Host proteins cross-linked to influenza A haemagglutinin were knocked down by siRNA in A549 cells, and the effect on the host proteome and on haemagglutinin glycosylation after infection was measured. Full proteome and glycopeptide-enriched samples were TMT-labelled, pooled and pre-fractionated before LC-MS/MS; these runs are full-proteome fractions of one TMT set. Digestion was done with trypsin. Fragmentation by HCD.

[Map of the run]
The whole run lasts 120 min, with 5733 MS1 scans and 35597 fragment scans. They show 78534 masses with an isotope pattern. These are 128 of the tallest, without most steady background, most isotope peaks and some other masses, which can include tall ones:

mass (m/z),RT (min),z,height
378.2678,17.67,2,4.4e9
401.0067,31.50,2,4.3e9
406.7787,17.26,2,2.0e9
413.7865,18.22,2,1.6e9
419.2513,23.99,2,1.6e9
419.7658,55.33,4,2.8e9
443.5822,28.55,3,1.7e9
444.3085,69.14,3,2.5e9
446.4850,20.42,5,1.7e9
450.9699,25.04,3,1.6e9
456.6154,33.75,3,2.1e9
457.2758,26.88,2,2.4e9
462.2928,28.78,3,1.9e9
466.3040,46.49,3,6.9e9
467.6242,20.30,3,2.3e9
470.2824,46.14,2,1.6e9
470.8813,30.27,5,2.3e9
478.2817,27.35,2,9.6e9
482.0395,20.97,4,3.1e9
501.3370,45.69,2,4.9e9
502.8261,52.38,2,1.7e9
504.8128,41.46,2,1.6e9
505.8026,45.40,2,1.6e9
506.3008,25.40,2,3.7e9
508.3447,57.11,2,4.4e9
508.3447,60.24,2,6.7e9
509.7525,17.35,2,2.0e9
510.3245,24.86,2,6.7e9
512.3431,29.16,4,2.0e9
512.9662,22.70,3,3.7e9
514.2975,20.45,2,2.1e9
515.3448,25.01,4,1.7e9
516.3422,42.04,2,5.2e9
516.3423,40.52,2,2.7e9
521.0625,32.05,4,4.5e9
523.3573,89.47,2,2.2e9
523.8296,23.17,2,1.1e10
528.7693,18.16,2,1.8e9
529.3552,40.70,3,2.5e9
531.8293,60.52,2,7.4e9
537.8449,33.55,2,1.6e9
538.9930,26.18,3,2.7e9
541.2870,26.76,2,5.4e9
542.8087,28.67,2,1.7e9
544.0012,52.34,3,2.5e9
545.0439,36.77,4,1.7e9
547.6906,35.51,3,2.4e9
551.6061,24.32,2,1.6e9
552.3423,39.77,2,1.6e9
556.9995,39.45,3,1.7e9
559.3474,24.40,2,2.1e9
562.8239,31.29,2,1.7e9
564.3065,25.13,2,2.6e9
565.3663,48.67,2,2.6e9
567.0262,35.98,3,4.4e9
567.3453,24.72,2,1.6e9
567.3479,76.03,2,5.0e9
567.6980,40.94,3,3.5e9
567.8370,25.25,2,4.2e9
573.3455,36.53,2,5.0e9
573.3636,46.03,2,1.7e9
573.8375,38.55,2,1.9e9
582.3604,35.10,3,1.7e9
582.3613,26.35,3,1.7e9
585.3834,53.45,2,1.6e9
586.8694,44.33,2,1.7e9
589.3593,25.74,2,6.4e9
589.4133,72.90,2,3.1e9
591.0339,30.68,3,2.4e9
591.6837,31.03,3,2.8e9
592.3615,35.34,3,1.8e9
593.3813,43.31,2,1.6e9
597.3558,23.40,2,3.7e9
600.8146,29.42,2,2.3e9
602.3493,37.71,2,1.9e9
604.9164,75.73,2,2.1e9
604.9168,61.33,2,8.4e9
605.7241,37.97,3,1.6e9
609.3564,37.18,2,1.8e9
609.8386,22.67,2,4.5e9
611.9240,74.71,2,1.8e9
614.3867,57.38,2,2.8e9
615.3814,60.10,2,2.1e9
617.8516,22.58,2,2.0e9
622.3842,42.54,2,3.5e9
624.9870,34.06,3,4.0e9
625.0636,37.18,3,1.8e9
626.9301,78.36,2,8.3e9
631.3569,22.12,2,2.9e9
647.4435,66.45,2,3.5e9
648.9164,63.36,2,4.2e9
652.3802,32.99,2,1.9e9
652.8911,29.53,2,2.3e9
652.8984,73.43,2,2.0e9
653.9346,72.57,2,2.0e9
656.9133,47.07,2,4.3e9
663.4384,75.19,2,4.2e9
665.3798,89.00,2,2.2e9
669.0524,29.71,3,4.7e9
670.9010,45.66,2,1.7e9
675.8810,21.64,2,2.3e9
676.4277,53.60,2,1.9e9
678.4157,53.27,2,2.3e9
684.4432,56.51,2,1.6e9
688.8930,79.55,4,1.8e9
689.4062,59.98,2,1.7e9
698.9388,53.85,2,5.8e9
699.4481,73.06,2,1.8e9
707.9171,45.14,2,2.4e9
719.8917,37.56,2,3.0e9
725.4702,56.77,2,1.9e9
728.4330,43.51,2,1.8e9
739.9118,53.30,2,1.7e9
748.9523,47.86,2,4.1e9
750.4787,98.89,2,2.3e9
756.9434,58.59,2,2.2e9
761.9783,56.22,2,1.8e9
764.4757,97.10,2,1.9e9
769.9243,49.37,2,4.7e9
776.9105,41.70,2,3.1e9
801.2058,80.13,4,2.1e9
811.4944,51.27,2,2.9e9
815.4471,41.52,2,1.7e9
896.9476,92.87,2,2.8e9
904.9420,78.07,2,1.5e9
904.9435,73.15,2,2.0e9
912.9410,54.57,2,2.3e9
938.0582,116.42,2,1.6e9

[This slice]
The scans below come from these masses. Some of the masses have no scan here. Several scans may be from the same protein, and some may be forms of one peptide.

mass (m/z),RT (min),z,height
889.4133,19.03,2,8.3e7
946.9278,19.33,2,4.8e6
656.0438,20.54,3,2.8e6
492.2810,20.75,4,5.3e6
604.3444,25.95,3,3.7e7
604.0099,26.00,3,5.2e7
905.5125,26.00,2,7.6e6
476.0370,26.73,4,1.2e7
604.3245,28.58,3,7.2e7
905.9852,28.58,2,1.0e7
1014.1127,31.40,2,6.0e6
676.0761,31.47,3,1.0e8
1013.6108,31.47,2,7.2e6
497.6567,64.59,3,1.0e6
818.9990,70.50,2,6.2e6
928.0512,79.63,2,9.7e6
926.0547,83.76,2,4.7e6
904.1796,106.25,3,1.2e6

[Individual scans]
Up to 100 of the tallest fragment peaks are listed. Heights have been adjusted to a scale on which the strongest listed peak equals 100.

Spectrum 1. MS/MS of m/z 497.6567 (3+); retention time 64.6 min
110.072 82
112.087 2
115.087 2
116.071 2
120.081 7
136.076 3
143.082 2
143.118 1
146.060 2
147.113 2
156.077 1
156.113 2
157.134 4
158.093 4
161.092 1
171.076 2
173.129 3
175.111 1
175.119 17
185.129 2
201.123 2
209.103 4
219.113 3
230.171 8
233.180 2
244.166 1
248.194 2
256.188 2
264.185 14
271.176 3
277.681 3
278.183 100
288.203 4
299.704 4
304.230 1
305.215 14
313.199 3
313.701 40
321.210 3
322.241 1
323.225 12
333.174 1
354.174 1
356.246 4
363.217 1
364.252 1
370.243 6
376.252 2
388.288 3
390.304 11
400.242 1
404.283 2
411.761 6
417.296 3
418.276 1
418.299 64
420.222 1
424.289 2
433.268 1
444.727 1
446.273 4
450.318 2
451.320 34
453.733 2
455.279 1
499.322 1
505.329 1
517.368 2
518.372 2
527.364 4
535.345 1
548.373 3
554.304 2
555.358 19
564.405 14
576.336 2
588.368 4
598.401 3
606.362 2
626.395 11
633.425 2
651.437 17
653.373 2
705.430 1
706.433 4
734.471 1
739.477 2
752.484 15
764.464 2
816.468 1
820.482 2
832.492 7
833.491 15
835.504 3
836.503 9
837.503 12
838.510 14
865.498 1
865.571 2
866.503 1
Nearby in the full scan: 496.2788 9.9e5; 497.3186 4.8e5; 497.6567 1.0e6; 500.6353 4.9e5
Assigned peaks: 110.072 imm H, 157.134 int. AL-CO, 173.129 int. SL-CO, 185.129 int. AL, 201.123 int. SL, 209.103 int. HA, 278.183 b2++, 305.215 tag ion, 313.701 b3++, 370.243 b4++, 390.304 a1, 411.761 b5-H2O++, 418.299 b1, 451.320 y1, 455.279 b6-H2O++, 527.364 a2, 555.358 b2, 564.405 y2, 598.401 a3, 626.395 b3, 633.425 y3-H2O, 651.437 y3, 734.471 y4-H2O, 739.477 b4, 752.484 y4, 865.571 y5
Ranking: {"[TMTpro]-IHALTSLK[TMTpro]": 0.99}
From: Serine/threonine-protein kinase ATR (ATR, Q13535)

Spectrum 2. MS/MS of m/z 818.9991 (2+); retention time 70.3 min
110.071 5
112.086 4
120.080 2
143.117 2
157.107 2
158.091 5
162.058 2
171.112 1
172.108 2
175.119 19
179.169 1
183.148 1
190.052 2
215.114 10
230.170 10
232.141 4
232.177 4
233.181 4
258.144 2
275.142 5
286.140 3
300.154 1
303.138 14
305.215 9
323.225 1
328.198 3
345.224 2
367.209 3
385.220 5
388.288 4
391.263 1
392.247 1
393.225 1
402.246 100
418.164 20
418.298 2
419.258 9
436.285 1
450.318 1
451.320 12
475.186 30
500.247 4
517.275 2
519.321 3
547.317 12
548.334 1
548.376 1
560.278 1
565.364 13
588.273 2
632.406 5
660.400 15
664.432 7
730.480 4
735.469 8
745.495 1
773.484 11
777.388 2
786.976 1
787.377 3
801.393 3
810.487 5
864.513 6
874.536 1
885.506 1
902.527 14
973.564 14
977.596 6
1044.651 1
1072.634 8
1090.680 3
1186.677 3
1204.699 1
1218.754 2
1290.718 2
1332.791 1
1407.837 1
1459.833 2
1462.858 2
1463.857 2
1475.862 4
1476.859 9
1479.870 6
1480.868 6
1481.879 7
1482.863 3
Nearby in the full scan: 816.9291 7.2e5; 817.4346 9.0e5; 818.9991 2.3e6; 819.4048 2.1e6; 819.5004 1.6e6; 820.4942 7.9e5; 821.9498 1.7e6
Assigned peaks: 300.154 int. EAV, 305.215 tag ion, 391.263 a1, 419.258 b1, 451.320 y1, 519.321 a2, 547.317 b2, 548.334 y2-NH3, 565.364 y2, 632.406 a3, 660.400 b3, 664.432 y3, 735.469 y4, 745.495 a4, 773.484 b4, 810.487 prec-NH3++, 864.513 y5, 874.536 a5, 885.506 b5-NH3, 902.527 b5, 973.564 b6, 977.596 y6, 1072.634 b7, 1090.680 y7, 1186.677 b8
Ranking: {"[TMTpro]-NQLLEAVNK[TMTpro]": 0.99}
From: Small kinetochore-associated protein (KNSTRN, Q9Y448)

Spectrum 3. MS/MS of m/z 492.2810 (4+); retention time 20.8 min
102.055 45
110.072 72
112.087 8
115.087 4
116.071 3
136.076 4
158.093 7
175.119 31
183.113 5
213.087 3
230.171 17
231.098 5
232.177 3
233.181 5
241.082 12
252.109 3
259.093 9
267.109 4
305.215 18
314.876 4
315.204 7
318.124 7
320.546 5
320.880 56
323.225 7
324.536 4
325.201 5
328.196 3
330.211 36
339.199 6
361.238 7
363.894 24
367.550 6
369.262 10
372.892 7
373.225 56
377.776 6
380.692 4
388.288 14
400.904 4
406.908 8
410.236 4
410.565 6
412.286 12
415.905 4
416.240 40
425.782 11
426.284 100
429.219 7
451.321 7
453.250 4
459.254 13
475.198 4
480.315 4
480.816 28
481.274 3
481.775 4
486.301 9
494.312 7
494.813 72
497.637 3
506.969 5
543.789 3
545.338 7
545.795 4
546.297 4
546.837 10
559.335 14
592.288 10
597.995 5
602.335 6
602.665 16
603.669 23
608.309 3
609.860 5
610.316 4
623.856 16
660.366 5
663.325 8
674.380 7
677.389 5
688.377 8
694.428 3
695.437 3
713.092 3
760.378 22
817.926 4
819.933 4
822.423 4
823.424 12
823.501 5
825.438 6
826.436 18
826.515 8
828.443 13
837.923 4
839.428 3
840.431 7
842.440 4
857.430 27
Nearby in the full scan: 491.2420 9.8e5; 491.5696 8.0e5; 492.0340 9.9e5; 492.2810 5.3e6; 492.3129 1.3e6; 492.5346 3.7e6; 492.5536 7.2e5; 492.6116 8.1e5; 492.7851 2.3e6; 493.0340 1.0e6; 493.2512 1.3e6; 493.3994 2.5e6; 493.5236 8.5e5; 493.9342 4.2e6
Assigned peaks: 102.055 imm E, 112.087 imm R-NH3, 158.093 y1-NH3, 175.119 y1, 305.215 tag ion, 318.124 y2-NH3, 339.199 b3++, 380.692 y7++, 429.219 y8++, 506.969 b9+++, 546.837 b4-NH3++, 592.288 y5, 660.366 b3-NH3, 663.325 y6, 677.389 b3, 760.378 y7, 839.428 y8-H2O, 857.430 y8
Ranking: {"[TMTpro]-RSEK[TMTpro]PPAGSIC[Carbamidomethyl]R": 0.90}
From: Ribosomal RNA processing protein 1 homolog A (RRP1, P56182)

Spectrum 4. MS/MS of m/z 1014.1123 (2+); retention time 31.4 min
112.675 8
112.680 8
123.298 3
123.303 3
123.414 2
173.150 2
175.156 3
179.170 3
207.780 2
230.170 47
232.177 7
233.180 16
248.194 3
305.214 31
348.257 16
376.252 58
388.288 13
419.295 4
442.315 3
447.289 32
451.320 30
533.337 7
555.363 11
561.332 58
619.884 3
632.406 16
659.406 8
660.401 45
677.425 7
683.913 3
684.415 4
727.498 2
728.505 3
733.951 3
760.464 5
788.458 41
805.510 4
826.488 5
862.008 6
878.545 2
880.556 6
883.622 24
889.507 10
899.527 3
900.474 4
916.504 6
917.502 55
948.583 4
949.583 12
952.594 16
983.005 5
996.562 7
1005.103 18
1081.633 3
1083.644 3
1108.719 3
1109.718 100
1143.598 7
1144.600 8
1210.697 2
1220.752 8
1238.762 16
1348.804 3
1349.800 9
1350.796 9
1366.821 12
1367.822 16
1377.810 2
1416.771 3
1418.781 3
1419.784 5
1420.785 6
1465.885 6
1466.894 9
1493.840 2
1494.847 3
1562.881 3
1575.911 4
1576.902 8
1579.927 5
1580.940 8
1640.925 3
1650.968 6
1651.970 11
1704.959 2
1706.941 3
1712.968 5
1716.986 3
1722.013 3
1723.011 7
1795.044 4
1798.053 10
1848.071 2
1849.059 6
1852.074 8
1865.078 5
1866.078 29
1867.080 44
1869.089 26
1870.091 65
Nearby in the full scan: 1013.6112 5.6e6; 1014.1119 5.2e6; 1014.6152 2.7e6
Assigned peaks: 305.214 tag ion, 348.257 a1, 376.252 b1, 419.295 a2, 447.289 b2, 451.320 y1, 533.337 a3, 561.332 b3, 619.884 y5++, 632.406 a4, 659.406 int. PEK[TMTpro], 660.401 b4, 683.913 y6++, 684.415 y6++ isotope, 760.464 a5, 788.458 b5, 883.622 y2, 889.507 a6, 900.474 b6-NH3, 917.502 b6, 1005.103 prec-NH3++, 1109.718 y4, 1143.598 b8, 1144.600 b8 isotope, 1220.752 y5-H2O, 1238.762 y5, 1348.804 y6-H2O, 1349.800 y6-NH3, 1350.796 y6-NH3 isotope, 1366.821 y6, 1367.822 y6 isotope, 1465.885 y7, 1466.894 y7 isotope, 1575.911 b9, 1576.902 b9 isotope, 1579.927 y8, 1580.940 y8 isotope, 1650.968 y9, 1651.970 y9 isotope
Ranking: {"[TMTpro]-AANVQEPEK[TMTpro]K[TMTpro] picked at isotope +1": 0.99}
From: Ribosomal RNA processing protein 1 homolog A (RRP1, P56182)

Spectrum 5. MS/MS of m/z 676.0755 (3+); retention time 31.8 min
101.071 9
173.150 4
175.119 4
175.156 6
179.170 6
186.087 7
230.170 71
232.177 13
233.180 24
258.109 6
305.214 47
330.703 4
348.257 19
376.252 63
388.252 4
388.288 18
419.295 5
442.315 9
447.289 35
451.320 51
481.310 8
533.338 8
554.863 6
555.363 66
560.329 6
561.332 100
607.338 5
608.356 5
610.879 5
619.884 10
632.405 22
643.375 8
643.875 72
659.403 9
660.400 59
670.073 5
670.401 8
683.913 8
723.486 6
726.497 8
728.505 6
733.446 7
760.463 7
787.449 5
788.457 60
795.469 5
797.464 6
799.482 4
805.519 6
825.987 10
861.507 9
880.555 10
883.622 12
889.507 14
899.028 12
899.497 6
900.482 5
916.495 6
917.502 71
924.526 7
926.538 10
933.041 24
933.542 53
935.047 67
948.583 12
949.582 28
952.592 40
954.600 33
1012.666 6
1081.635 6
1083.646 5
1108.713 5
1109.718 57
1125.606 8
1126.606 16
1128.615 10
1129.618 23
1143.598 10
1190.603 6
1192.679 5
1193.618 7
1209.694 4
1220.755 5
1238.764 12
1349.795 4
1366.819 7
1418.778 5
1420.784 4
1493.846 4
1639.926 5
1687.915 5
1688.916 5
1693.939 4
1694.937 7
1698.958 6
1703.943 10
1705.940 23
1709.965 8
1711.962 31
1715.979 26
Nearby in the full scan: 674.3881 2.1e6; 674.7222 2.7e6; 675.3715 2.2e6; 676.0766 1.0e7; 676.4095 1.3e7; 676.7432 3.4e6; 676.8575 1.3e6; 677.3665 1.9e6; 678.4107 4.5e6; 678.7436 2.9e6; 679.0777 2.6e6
Assigned peaks: 101.071 imm Q, 186.087 int. AN, 258.109 int. QE, 305.214 tag ion, 348.257 a1, 376.252 b1, 419.295 a2, 442.315 y2++, 447.289 b2, 451.320 y1, 533.338 a3, 555.363 y4++, 561.332 b3, 610.879 y5-H2O++, 619.884 y5++, 632.405 a4, 643.375 b4-NH3, 659.403 int. PEK[TMTpro], 660.400 b4, 670.073 prec-H2O+++, 670.401 prec-NH3+++, 683.913 y6++, 733.446 y7++, 760.463 a5, 788.457 b5, 825.987 y9++, 883.622 y2, 889.507 a6, 899.497 b6-H2O, 900.482 b6-NH3, 917.502 b6, 1012.666 y3, 1109.718 y4, 1143.598 b8, 1220.755 y5-H2O, 1238.764 y5, 1349.795 y6-NH3, 1366.819 y6
Ranking: {"[TMTpro]-AANVQEPEK[TMTpro]K[TMTpro]": 0.99}
From: Ribosomal RNA processing protein 1 homolog A (RRP1, P56182)

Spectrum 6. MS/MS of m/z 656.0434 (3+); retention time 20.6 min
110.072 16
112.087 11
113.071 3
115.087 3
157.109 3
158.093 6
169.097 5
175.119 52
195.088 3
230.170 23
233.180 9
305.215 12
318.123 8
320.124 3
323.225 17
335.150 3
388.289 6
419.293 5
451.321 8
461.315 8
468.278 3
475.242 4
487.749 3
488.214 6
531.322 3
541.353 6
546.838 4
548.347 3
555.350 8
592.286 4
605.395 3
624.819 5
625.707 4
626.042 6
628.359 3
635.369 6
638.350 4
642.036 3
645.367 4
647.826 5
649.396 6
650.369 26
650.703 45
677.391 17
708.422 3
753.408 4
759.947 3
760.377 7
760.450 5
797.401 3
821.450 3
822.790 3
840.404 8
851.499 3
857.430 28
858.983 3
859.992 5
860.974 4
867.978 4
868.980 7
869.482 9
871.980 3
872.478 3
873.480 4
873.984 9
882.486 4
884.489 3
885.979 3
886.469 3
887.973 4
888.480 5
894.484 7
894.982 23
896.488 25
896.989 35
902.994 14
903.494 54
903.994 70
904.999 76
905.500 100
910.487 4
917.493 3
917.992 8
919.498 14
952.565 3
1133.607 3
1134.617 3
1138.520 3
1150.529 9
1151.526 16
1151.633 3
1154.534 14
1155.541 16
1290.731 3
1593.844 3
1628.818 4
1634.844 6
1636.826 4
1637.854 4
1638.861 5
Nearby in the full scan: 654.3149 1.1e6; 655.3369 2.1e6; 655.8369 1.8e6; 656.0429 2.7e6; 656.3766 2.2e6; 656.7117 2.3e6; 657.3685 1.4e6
The same neutral mass as scan 3, in a different charge state and at about the same time. Shared peaks include scan 3's b3, y1, y5, y7 and y8.
Assigned peaks: 112.087 imm R-NH3, 157.109 y1-H2O, 158.093 y1-NH3, 175.119 y1, 305.215 tag ion, 318.123 y2-NH3, 335.150 y2, 461.315 b1, 531.322 b2-NH3, 546.838 b4-NH3++, 548.347 b2, 555.350 b4++, 592.286 y5, 645.367 y9++, 649.396 a3, 650.369 prec-NH3+++, 650.703 prec-NH3+++ isotope, 677.391 b3, 753.408 y11++, 759.947 b9++, 760.377 y7, 760.450 b9++ isotope, 840.404 y8-NH3, 857.430 y8
Ranking: {"[TMTpro]-RSEK[TMTpro]PPAGSIC[Carbamidomethyl]R": 0.99}
From: Ribosomal RNA processing protein 1 homolog A (RRP1, P56182)

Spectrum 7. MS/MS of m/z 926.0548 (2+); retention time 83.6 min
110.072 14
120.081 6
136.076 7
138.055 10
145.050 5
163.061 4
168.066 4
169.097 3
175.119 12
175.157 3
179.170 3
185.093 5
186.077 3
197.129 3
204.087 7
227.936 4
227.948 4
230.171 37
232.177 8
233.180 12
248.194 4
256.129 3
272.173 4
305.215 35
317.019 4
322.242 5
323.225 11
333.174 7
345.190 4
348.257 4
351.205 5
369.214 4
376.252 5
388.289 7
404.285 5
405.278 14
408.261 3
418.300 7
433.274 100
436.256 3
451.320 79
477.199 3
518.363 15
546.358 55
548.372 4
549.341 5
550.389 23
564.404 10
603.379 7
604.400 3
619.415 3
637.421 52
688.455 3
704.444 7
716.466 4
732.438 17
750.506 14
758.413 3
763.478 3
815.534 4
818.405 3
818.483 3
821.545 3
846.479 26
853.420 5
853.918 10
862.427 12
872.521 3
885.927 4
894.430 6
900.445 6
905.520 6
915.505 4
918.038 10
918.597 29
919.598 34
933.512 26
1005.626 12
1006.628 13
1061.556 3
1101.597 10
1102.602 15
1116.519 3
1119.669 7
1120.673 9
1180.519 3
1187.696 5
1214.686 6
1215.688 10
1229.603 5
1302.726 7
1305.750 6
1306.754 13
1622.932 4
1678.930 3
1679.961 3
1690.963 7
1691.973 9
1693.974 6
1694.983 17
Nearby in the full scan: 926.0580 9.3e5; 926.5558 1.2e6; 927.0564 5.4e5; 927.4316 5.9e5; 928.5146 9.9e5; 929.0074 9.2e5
Assigned peaks: 169.097 int. PA, 185.093 int. SP, 256.129 int. SPA, 305.215 tag ion, 369.214 int. SPAI, 405.278 a1, 433.274 b1, 451.320 y1, 518.363 a2, 546.358 b2, 550.389 y2, 619.415 y3-H2O, 637.421 y3, 704.444 a3, 732.438 b3, 750.506 y4, 818.483 a4, 821.545 y5, 846.479 b4, 905.520 a5, 915.505 b5-H2O, 918.597 y6, 919.598 y6 isotope, 933.512 b5, 1005.626 y7, 1006.628 y7 isotope, 1101.597 b7, 1119.669 y8, 1120.673 y8 isotope, 1214.686 b8, 1305.750 y9
Ranking: {"[TMTpro]-QIWNSPAISVK[TMTpro]": 0.99}
From: Ribosomal oxygenase 2 (RIOX2, Q8IUF8)

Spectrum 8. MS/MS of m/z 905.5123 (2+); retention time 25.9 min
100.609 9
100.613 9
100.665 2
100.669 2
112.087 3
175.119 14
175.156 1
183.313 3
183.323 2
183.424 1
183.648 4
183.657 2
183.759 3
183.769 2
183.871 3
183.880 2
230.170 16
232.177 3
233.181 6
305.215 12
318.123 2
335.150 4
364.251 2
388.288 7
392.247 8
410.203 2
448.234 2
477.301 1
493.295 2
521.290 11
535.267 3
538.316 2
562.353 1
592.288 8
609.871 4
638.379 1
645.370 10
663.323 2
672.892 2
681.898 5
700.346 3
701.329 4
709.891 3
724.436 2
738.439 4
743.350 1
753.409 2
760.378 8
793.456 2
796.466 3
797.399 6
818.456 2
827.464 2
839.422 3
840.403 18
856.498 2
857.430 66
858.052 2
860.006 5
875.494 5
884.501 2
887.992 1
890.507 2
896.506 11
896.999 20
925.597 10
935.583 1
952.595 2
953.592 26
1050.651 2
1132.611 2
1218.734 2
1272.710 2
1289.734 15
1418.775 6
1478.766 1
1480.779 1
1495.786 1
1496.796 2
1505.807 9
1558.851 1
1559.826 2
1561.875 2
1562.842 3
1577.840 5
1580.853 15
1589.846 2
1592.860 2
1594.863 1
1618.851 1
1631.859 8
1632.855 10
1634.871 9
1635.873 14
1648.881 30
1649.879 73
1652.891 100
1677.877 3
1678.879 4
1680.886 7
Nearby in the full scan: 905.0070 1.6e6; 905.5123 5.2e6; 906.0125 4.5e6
Compared with scan 3, the neutral mass is about 156.08 Da lighter. Shared peaks include scan 3's y1, y5, y6, y7 and y8.
Assigned peaks: 112.087 imm R-NH3, 175.119 y1, 305.215 tag ion, 318.123 y2-NH3, 335.150 y2, 364.251 a1, 392.247 b1, 410.203 int. PPAGS, 448.234 y3, 493.295 a2, 521.290 b2, 535.267 y4, 562.353 int. EK[TMTpro], 592.288 y5, 609.871 b6++, 638.379 b7++, 645.370 y9++, 663.323 y6, 672.892 b8-H2O++, 681.898 b8++, 709.891 y10++, 738.439 b9++, 743.350 y7-NH3, 760.378 y7, 818.456 b10++, 839.422 y8-H2O, 840.403 y8-NH3, 857.430 y8, 896.506 prec-H2O++, 896.999 prec-NH3++, 925.597 a3, 935.583 b3-H2O, 953.592 b3, 1050.651 b4, 1218.734 b6, 1272.710 y9-NH3, 1289.734 y9, 1418.775 y10
Ranking: {"[TMTpro]-SEK[TMTpro]PPAGSIC[Carbamidomethyl]R": 0.99}
From: Ribosomal RNA processing protein 1 homolog A (RRP1, P56182)

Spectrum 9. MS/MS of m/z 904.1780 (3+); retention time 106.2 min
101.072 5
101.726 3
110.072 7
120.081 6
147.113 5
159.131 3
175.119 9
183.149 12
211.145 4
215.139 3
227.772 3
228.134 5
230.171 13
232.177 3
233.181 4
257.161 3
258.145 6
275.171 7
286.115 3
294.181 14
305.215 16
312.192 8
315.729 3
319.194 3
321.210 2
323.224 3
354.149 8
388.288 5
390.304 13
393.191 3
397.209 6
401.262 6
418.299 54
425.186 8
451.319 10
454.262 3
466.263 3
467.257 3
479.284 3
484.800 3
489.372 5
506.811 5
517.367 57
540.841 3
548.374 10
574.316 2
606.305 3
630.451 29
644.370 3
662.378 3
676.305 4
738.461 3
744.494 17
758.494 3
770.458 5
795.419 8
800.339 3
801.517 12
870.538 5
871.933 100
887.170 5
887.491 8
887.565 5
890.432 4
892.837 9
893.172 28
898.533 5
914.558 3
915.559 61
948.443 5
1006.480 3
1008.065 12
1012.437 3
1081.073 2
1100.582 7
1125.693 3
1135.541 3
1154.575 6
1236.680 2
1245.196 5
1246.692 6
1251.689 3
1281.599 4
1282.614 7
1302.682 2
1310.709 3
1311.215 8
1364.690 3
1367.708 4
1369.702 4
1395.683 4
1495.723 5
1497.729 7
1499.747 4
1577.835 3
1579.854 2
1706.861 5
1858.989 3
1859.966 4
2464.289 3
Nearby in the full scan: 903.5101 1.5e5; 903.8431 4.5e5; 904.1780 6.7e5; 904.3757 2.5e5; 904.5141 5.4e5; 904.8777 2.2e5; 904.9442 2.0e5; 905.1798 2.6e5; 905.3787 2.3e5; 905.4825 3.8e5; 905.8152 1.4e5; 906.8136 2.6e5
Assigned peaks: none
Ranking: no confident match

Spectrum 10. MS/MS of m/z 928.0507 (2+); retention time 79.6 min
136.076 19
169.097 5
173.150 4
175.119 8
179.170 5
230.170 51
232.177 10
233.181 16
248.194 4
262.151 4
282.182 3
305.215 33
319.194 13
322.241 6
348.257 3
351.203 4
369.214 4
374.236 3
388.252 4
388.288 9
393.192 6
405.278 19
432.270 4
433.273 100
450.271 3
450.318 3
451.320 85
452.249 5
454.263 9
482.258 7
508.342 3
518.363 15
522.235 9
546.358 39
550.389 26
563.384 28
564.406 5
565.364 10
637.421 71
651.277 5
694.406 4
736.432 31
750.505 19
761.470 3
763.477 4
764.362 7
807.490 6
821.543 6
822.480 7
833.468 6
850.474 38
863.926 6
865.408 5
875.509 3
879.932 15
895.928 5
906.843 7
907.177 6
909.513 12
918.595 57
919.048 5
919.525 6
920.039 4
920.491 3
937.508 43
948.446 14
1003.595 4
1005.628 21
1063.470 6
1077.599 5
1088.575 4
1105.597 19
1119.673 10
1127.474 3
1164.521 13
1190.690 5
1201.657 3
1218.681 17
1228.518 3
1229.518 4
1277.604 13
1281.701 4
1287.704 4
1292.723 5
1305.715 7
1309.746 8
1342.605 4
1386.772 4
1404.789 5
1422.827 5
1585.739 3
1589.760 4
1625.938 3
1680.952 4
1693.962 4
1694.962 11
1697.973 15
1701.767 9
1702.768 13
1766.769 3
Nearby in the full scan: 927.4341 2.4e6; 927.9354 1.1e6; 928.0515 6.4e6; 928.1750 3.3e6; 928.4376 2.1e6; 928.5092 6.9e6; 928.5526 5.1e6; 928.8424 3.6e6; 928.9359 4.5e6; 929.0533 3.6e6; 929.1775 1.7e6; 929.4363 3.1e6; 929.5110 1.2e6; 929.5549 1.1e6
Relative to scan 7, this peptide measures about 3.99 Da heavier. Shared peaks include scan 7's y1, y2, y3, y4, y5, y6, y7 and y8. Moved by the same mass: scan 7's b3 to 736.432, b4 to 850.474, b5 to 937.508, b7 to 1105.597, b8 to 1218.681.
Assigned peaks: 169.097 int. PA, 282.182 int. PAI, 305.215 tag ion, 369.214 int. SPAI, 405.278 a1, 433.273 b1, 451.320 y1, 518.363 a2, 546.358 b2, 550.389 y2, 637.421 y3, 736.432 b3, 750.505 y4, 821.543 y5, 822.480 a4, 850.474 b4, 909.513 a5, 918.595 y6, 919.048 prec-H2O++, 937.508 b5, 1005.628 y7, 1077.599 a7, 1088.575 b7-NH3, 1105.597 b7, 1119.673 y8, 1190.690 a8, 1201.657 b8-NH3, 1218.681 b8, 1287.704 b9-H2O, 1292.723 y9-NH3, 1305.715 b9, 1309.746 y9, 1386.772 b10-H2O, 1404.789 b10, 1422.827 y10
Ranking: {"[TMTpro]-QIW[Trp->Kynurenin]NSPAISVK[TMTpro]": 0.90}
From: Ribosomal oxygenase 2 (RIOX2, Q8IUF8)

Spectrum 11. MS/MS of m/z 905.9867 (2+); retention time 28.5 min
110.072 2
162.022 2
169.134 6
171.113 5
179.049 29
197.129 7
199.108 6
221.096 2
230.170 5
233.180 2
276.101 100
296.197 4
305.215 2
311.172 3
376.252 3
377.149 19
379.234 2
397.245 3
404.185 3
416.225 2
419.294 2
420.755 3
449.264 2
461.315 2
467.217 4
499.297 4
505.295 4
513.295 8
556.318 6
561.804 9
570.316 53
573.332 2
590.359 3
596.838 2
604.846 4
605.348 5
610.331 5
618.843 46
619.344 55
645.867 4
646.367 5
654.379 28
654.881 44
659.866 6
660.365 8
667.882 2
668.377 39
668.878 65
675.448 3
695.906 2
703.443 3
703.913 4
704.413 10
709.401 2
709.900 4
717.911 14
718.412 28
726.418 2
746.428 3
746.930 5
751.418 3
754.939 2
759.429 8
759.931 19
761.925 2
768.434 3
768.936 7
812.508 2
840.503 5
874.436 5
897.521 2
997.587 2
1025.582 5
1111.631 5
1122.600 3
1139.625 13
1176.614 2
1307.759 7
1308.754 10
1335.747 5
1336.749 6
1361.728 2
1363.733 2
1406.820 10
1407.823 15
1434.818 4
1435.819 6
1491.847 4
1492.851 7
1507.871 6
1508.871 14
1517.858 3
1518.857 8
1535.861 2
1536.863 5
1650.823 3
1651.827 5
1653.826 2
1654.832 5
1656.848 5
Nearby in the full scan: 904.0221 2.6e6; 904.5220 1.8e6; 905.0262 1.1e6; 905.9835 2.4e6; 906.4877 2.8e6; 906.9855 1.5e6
Assigned peaks: 110.072 imm H, 169.134 int. PV-CO, 171.113 int. TP-CO, 179.049 y1, 197.129 int. PV, 199.108 int. TP, 276.101 y2, 296.197 int. PVV, 305.215 tag ion, 311.172 int. NPV, 377.149 y3, 397.245 int. PVVT, 461.315 b1, 513.295 b6++, 561.804 b7-NH3++, 570.316 b7++, 573.332 b2-NH3, 590.359 b2, 610.331 b8-NH3++, 618.843 b8++, 619.344 b8++ isotope, 659.866 b9-NH3++, 660.365 b9-NH3++ isotope, 668.377 b9++, 675.448 a3, 703.443 b3, 709.401 b10-NH3++, 709.900 b10-NH3++ isotope, 717.911 b10++, 759.429 b11-H2O++, 768.434 b11++, 812.508 a4, 840.503 b4, 897.521 b5, 997.587 a6, 1025.582 b6, 1111.631 a7, 1122.600 b7-NH3, 1139.625 b7, 1307.759 a9, 1308.754 a9 isotope, 1335.747 b9, 1336.749 b9 isotope, 1406.820 a10, 1407.823 a10 isotope, 1434.818 b10, 1435.819 b10 isotope, 1507.871 a11, 1517.858 b11-H2O, 1535.861 b11
Ranking: {"[TMTpro]-RELHGQNPVVTPC[Carbamidomethyl]": 0.99}
From: Cleavage and polyadenylation specificity factor subunit 6 (CPSF6, Q16630)

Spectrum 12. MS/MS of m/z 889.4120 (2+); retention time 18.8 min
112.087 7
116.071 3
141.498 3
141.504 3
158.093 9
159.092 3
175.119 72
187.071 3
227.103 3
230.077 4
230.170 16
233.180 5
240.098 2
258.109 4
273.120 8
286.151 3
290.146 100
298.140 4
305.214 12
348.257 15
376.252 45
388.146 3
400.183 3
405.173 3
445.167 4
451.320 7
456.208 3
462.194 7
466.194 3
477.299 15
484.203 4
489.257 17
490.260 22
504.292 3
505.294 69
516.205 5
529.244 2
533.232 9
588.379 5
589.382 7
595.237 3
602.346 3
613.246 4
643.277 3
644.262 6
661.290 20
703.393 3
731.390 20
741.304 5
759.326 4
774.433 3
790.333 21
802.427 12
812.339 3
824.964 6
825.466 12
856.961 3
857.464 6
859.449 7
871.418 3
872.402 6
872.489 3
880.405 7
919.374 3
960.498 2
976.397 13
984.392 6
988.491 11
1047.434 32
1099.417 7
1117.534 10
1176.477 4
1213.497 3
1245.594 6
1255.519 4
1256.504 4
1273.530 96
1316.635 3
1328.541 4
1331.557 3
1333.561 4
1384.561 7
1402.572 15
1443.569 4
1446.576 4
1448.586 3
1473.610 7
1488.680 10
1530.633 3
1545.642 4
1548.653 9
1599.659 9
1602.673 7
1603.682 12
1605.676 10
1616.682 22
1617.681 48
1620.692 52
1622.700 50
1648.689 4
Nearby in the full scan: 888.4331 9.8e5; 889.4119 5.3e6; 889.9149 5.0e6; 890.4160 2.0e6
Assigned peaks: 112.087 imm R-NH3, 158.093 y1-NH3, 175.119 y1, 187.071 int. GE, 227.103 int. EP, 240.098 int. EQ-H2O, 258.109 int. EQ, 273.120 y2-NH3, 290.146 y2, 298.140 int. PEA, 305.214 tag ion, 348.257 a1, 376.252 b1, 388.146 y3-NH3, 405.173 y3, 445.167 y4-NH3, 462.194 y4, 477.299 a2, 484.203 int. PEAGE, 505.294 b2, 516.205 y5-NH3, 533.232 y5, 602.346 b3, 613.246 int. PEAGEE, 643.277 y6-H2O, 644.262 y6-NH3, 661.290 y6, 703.393 a4, 731.390 b4, 774.433 a5, 790.333 y7, 802.427 b5, 859.449 b6, 880.405 prec-H2O++, 919.374 y8, 960.498 a7, 976.397 y9, 988.491 b7, 1047.434 y10, 1117.534 b8, 1176.477 y11, 1245.594 b9, 1255.519 y12-H2O, 1256.504 y12-NH3, 1273.530 y12, 1316.635 b10, 1384.561 y13-H2O, 1402.572 y13, 1488.680 b12
Ranking: {"[TMTpro]-AEPEAGEEQAGDDR": 0.99}
From: Ribosomal RNA processing protein 1 homolog A (RRP1, P56182)

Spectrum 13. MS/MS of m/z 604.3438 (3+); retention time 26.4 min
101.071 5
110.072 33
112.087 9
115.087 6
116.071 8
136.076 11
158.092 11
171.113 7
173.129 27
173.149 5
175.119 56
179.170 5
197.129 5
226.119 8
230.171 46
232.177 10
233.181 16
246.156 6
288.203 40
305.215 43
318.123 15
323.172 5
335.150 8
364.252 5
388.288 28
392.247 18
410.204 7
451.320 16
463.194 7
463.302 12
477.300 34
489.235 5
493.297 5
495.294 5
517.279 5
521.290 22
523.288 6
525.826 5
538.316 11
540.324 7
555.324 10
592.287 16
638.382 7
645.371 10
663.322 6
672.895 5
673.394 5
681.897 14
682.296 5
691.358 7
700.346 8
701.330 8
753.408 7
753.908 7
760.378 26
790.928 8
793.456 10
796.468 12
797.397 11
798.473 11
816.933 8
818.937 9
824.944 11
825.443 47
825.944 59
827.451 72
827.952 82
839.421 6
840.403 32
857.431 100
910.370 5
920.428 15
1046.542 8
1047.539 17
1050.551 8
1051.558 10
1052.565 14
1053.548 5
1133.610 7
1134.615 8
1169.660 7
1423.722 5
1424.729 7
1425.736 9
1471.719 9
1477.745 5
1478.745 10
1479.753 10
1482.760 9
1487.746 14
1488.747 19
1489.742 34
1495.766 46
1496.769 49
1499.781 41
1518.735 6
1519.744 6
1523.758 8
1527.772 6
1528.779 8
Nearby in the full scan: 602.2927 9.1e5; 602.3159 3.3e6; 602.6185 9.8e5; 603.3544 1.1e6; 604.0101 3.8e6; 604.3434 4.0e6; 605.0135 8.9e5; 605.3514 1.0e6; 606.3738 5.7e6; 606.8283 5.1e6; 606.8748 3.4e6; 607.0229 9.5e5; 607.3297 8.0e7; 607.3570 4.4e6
Assigned peaks: 112.087 imm R-NH3, 158.092 y1-NH3, 175.119 y1, 226.119 int. PAG, 305.215 tag ion, 318.123 y2-NH3, 323.172 int. PPAG, 335.150 y2, 364.252 a1, 392.247 b1, 410.204 int. PPAGS, 477.300 b3++, 493.297 a2, 521.290 b2, 523.288 int. PPAGSI, 525.826 b4++, 592.287 y5, 638.382 b7++, 645.371 y9++, 663.322 y6, 672.895 b8-H2O++, 673.394 b8-H2O++ isotope, 681.897 b8++, 760.378 y7, 839.421 y8-H2O, 840.403 y8-NH3, 857.431 y8
Ranking: {"[TMTpro]-SEK[TMTpro]PPAGSIC[Carbamidomethyl]R picked at isotope +1": 0.99}
From: Ribosomal RNA processing protein 1 homolog A (RRP1, P56182)

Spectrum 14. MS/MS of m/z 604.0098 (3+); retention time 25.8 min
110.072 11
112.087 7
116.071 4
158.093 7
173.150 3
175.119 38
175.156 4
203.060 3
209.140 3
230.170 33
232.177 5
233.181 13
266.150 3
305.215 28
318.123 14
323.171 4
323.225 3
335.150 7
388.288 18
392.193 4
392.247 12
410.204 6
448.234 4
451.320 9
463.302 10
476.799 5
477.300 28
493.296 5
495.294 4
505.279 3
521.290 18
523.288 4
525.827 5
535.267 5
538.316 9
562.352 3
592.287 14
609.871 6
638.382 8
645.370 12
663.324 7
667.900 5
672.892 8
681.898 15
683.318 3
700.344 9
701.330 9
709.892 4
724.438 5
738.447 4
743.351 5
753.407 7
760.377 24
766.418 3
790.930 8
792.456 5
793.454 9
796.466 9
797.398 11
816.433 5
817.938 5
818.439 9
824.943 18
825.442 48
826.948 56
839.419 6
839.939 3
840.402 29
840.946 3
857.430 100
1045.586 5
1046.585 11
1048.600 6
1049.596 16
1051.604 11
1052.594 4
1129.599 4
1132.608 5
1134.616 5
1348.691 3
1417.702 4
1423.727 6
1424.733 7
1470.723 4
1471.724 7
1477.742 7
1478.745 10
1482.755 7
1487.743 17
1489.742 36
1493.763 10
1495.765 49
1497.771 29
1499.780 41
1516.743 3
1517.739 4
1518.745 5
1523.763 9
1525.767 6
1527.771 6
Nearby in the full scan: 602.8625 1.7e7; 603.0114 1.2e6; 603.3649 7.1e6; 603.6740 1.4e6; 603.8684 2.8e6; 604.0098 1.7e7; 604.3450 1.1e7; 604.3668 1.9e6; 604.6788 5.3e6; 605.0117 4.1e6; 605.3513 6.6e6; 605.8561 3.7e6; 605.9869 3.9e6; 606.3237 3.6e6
Same neutral mass as scan 8, in a different charge state and at about the same time. The peaks in common include that scan's y3, y4, y5, y6, y7, y8, y9++ and y10++.
Assigned peaks: 112.087 imm R-NH3, 158.093 y1-NH3, 175.119 y1, 266.150 int. PPA, 305.215 tag ion, 318.123 y2-NH3, 323.171 int. PPAG, 335.150 y2, 392.247 b1, 410.204 int. PPAGS, 448.234 y3, 477.300 b3++, 493.296 a2, 521.290 b2, 523.288 int. PPAGSI, 525.827 b4++, 535.267 y4, 592.287 y5, 609.871 b6++, 638.382 b7++, 645.370 y9++, 663.324 y6, 672.892 b8-H2O++, 681.898 b8++, 709.892 y10++, 738.447 b9++, 743.351 y7-NH3, 760.377 y7, 839.419 y8-H2O, 840.402 y8-NH3, 857.430 y8
Ranking: {"[TMTpro]-SEK[TMTpro]PPAGSIC[Carbamidomethyl]R": 0.99}
From: Ribosomal RNA processing protein 1 homolog A (RRP1, P56182)

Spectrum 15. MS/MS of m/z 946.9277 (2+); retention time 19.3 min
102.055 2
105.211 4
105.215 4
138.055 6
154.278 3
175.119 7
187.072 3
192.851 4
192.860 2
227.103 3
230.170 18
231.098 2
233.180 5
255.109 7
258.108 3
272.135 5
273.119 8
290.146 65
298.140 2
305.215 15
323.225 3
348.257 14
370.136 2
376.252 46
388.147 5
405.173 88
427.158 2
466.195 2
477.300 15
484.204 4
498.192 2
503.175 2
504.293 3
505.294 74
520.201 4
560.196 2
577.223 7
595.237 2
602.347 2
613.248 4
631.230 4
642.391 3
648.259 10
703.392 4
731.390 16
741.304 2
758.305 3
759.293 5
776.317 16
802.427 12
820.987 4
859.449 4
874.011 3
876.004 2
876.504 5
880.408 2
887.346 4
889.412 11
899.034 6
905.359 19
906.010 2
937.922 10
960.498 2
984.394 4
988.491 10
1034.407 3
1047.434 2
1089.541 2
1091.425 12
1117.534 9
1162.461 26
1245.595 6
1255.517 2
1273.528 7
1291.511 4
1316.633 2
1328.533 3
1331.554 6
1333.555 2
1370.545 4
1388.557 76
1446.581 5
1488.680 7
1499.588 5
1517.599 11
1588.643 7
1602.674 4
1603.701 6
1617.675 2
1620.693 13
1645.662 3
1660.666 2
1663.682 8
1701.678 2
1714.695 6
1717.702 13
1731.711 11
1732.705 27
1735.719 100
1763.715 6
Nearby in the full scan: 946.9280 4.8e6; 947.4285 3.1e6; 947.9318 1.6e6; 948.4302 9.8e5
Against scan 12, this peptide measures about 115.03 Da heavier. Recurring here: scan 12's b4, b5, b6, b7, b8, b9, b10 and b12. Shifted by that mass: that scan's y1 to 290.146 (y2 here), y2 to 405.173 (y3 here), y3 to 520.201 (y4 here), y4 to 577.223 (y5 here), y5 to 648.259 (y6 here).
Assigned peaks: 102.055 imm E, 187.072 int. GE, 227.103 int. EP, 258.108 int. EQ, 272.135 y2-H2O, 273.119 y2-NH3, 290.146 y2, 298.140 int. PEA, 305.215 tag ion, 348.257 a1, 376.252 b1, 388.147 y3-NH3, 405.173 y3, 477.300 a2, 484.204 int. PEAGE, 503.175 y4-NH3, 505.294 b2, 520.201 y4, 560.196 y5-NH3, 577.223 y5, 602.347 b3, 613.248 int. PEAGEE, 631.230 y6-NH3, 648.259 y6, 703.392 a4, 731.390 b4, 758.305 y7-H2O, 776.317 y7, 802.427 b5, 859.449 b6, 880.408 b14++, 887.346 y8-H2O, 905.359 y8, 937.922 prec-H2O++, 960.498 a7, 988.491 b7, 1034.407 y9, 1089.541 a8, 1091.425 y10, 1117.534 b8, 1162.461 y11, 1245.595 b9, 1291.511 y12, 1316.633 b10, 1370.545 y13-H2O, 1388.557 y13, 1488.680 b12, 1499.588 y14-H2O, 1517.599 y14, 1603.701 b13
Ranking: {"[TMTpro]-AEPEAGEEQAGDDRD": 0.99}
From: Ribosomal RNA processing protein 1 homolog A (RRP1, P56182)

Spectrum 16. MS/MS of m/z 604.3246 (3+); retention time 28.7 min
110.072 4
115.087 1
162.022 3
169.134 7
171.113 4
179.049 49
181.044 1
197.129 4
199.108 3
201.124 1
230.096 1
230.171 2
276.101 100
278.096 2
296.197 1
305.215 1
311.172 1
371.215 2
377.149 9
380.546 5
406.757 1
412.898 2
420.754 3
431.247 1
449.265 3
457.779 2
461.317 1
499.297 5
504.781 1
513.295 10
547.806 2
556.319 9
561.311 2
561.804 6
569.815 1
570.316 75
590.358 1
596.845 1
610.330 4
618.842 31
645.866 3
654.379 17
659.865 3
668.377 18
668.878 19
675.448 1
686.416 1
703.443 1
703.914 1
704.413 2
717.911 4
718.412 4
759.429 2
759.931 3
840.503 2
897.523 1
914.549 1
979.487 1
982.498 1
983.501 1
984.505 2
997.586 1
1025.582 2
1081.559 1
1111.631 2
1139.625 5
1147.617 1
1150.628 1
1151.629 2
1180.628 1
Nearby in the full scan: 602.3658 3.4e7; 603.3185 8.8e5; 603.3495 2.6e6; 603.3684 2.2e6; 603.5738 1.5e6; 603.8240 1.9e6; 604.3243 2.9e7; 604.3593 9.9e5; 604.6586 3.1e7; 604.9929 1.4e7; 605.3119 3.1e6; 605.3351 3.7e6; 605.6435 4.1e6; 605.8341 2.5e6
Same neutral mass as scan 11, in a different charge state and at about the same time. Recurring here: scan 11's b7, b7++, b8++, b9++, b10++, y1, y2 and y3.
Assigned peaks: 110.072 imm H, 169.134 int. PV-CO, 171.113 int. TP-CO, 179.049 y1, 197.129 int. PV, 199.108 int. TP, 201.124 int. VT, 276.101 y2, 296.197 int. PVV, 305.215 tag ion, 311.172 int. NPV, 377.149 y3, 420.754 b4++, 449.265 b5++, 461.317 b1, 504.781 b6-NH3++, 513.295 b6++, 561.311 b7-H2O++, 561.804 b7-NH3++, 570.316 b7++, 590.358 b2, 610.330 b8-NH3++, 618.842 b8++, 659.865 b9-NH3++, 668.377 b9++, 668.878 b9++ isotope, 675.448 a3, 686.416 b3-NH3, 703.443 b3, 717.911 b10++, 718.412 b10++ isotope, 759.429 b11-H2O++, 759.931 b11-H2O++ isotope, 840.503 b4, 897.523 b5, 997.586 a6, 1025.582 b6, 1111.631 a7, 1139.625 b7
Ranking: {"[TMTpro]-RELHGQNPVVTPC[Carbamidomethyl]": 0.99}
From: Cleavage and polyadenylation specificity factor subunit 6 (CPSF6, Q16630)

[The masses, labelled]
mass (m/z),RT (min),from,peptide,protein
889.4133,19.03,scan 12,[TMTpro]-AEPEAGEEQAGDDR,RRP1
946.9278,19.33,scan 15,[TMTpro]-AEPEAGEEQAGDDRD,RRP1
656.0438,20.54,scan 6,[TMTpro]-RSEK[TMTpro]PPAGSIC[Carbamidomethyl]R,RRP1
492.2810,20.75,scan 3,[TMTpro]-RSEK[TMTpro]PPAGSIC[Carbamidomethyl]R,RRP1
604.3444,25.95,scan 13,[TMTpro]-SEK[TMTpro]PPAGSIC[Carbamidomethyl]R picked at isotope +1,RRP1
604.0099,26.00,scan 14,[TMTpro]-SEK[TMTpro]PPAGSIC[Carbamidomethyl]R,RRP1
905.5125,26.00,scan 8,[TMTpro]-SEK[TMTpro]PPAGSIC[Carbamidomethyl]R,RRP1
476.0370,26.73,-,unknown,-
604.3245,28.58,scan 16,[TMTpro]-RELHGQNPVVTPC[Carbamidomethyl],CPSF6
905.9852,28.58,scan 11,[TMTpro]-RELHGQNPVVTPC[Carbamidomethyl],CPSF6
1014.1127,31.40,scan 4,[TMTpro]-AANVQEPEK[TMTpro]K[TMTpro] picked at isotope +1,RRP1
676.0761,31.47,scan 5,[TMTpro]-AANVQEPEK[TMTpro]K[TMTpro],RRP1
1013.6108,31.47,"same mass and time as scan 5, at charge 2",[TMTpro]-AANVQEPEK[TMTpro]K[TMTpro],RRP1
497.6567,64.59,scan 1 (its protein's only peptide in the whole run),[TMTpro]-IHALTSLK[TMTpro],ATR (rests on one peptide)
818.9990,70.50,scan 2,[TMTpro]-NQLLEAVNK[TMTpro],KNSTRN
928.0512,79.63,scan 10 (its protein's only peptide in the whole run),[TMTpro]-QIW[Trp->Kynurenin]NSPAISVK[TMTpro],RIOX2 (rests on one peptide)
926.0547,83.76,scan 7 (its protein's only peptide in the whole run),[TMTpro]-QIWNSPAISVK[TMTpro],RIOX2 (rests on one peptide)
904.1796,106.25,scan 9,unknown,-

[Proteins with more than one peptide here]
- Scans 3, 4, 5, 6, 8, 12, 13, 14 and 15: 5 peptides of Ribosomal RNA processing protein 1 homolog A (RRP1, P56182). These scans cover residues 264-290 and 447-456 of its 461 residues.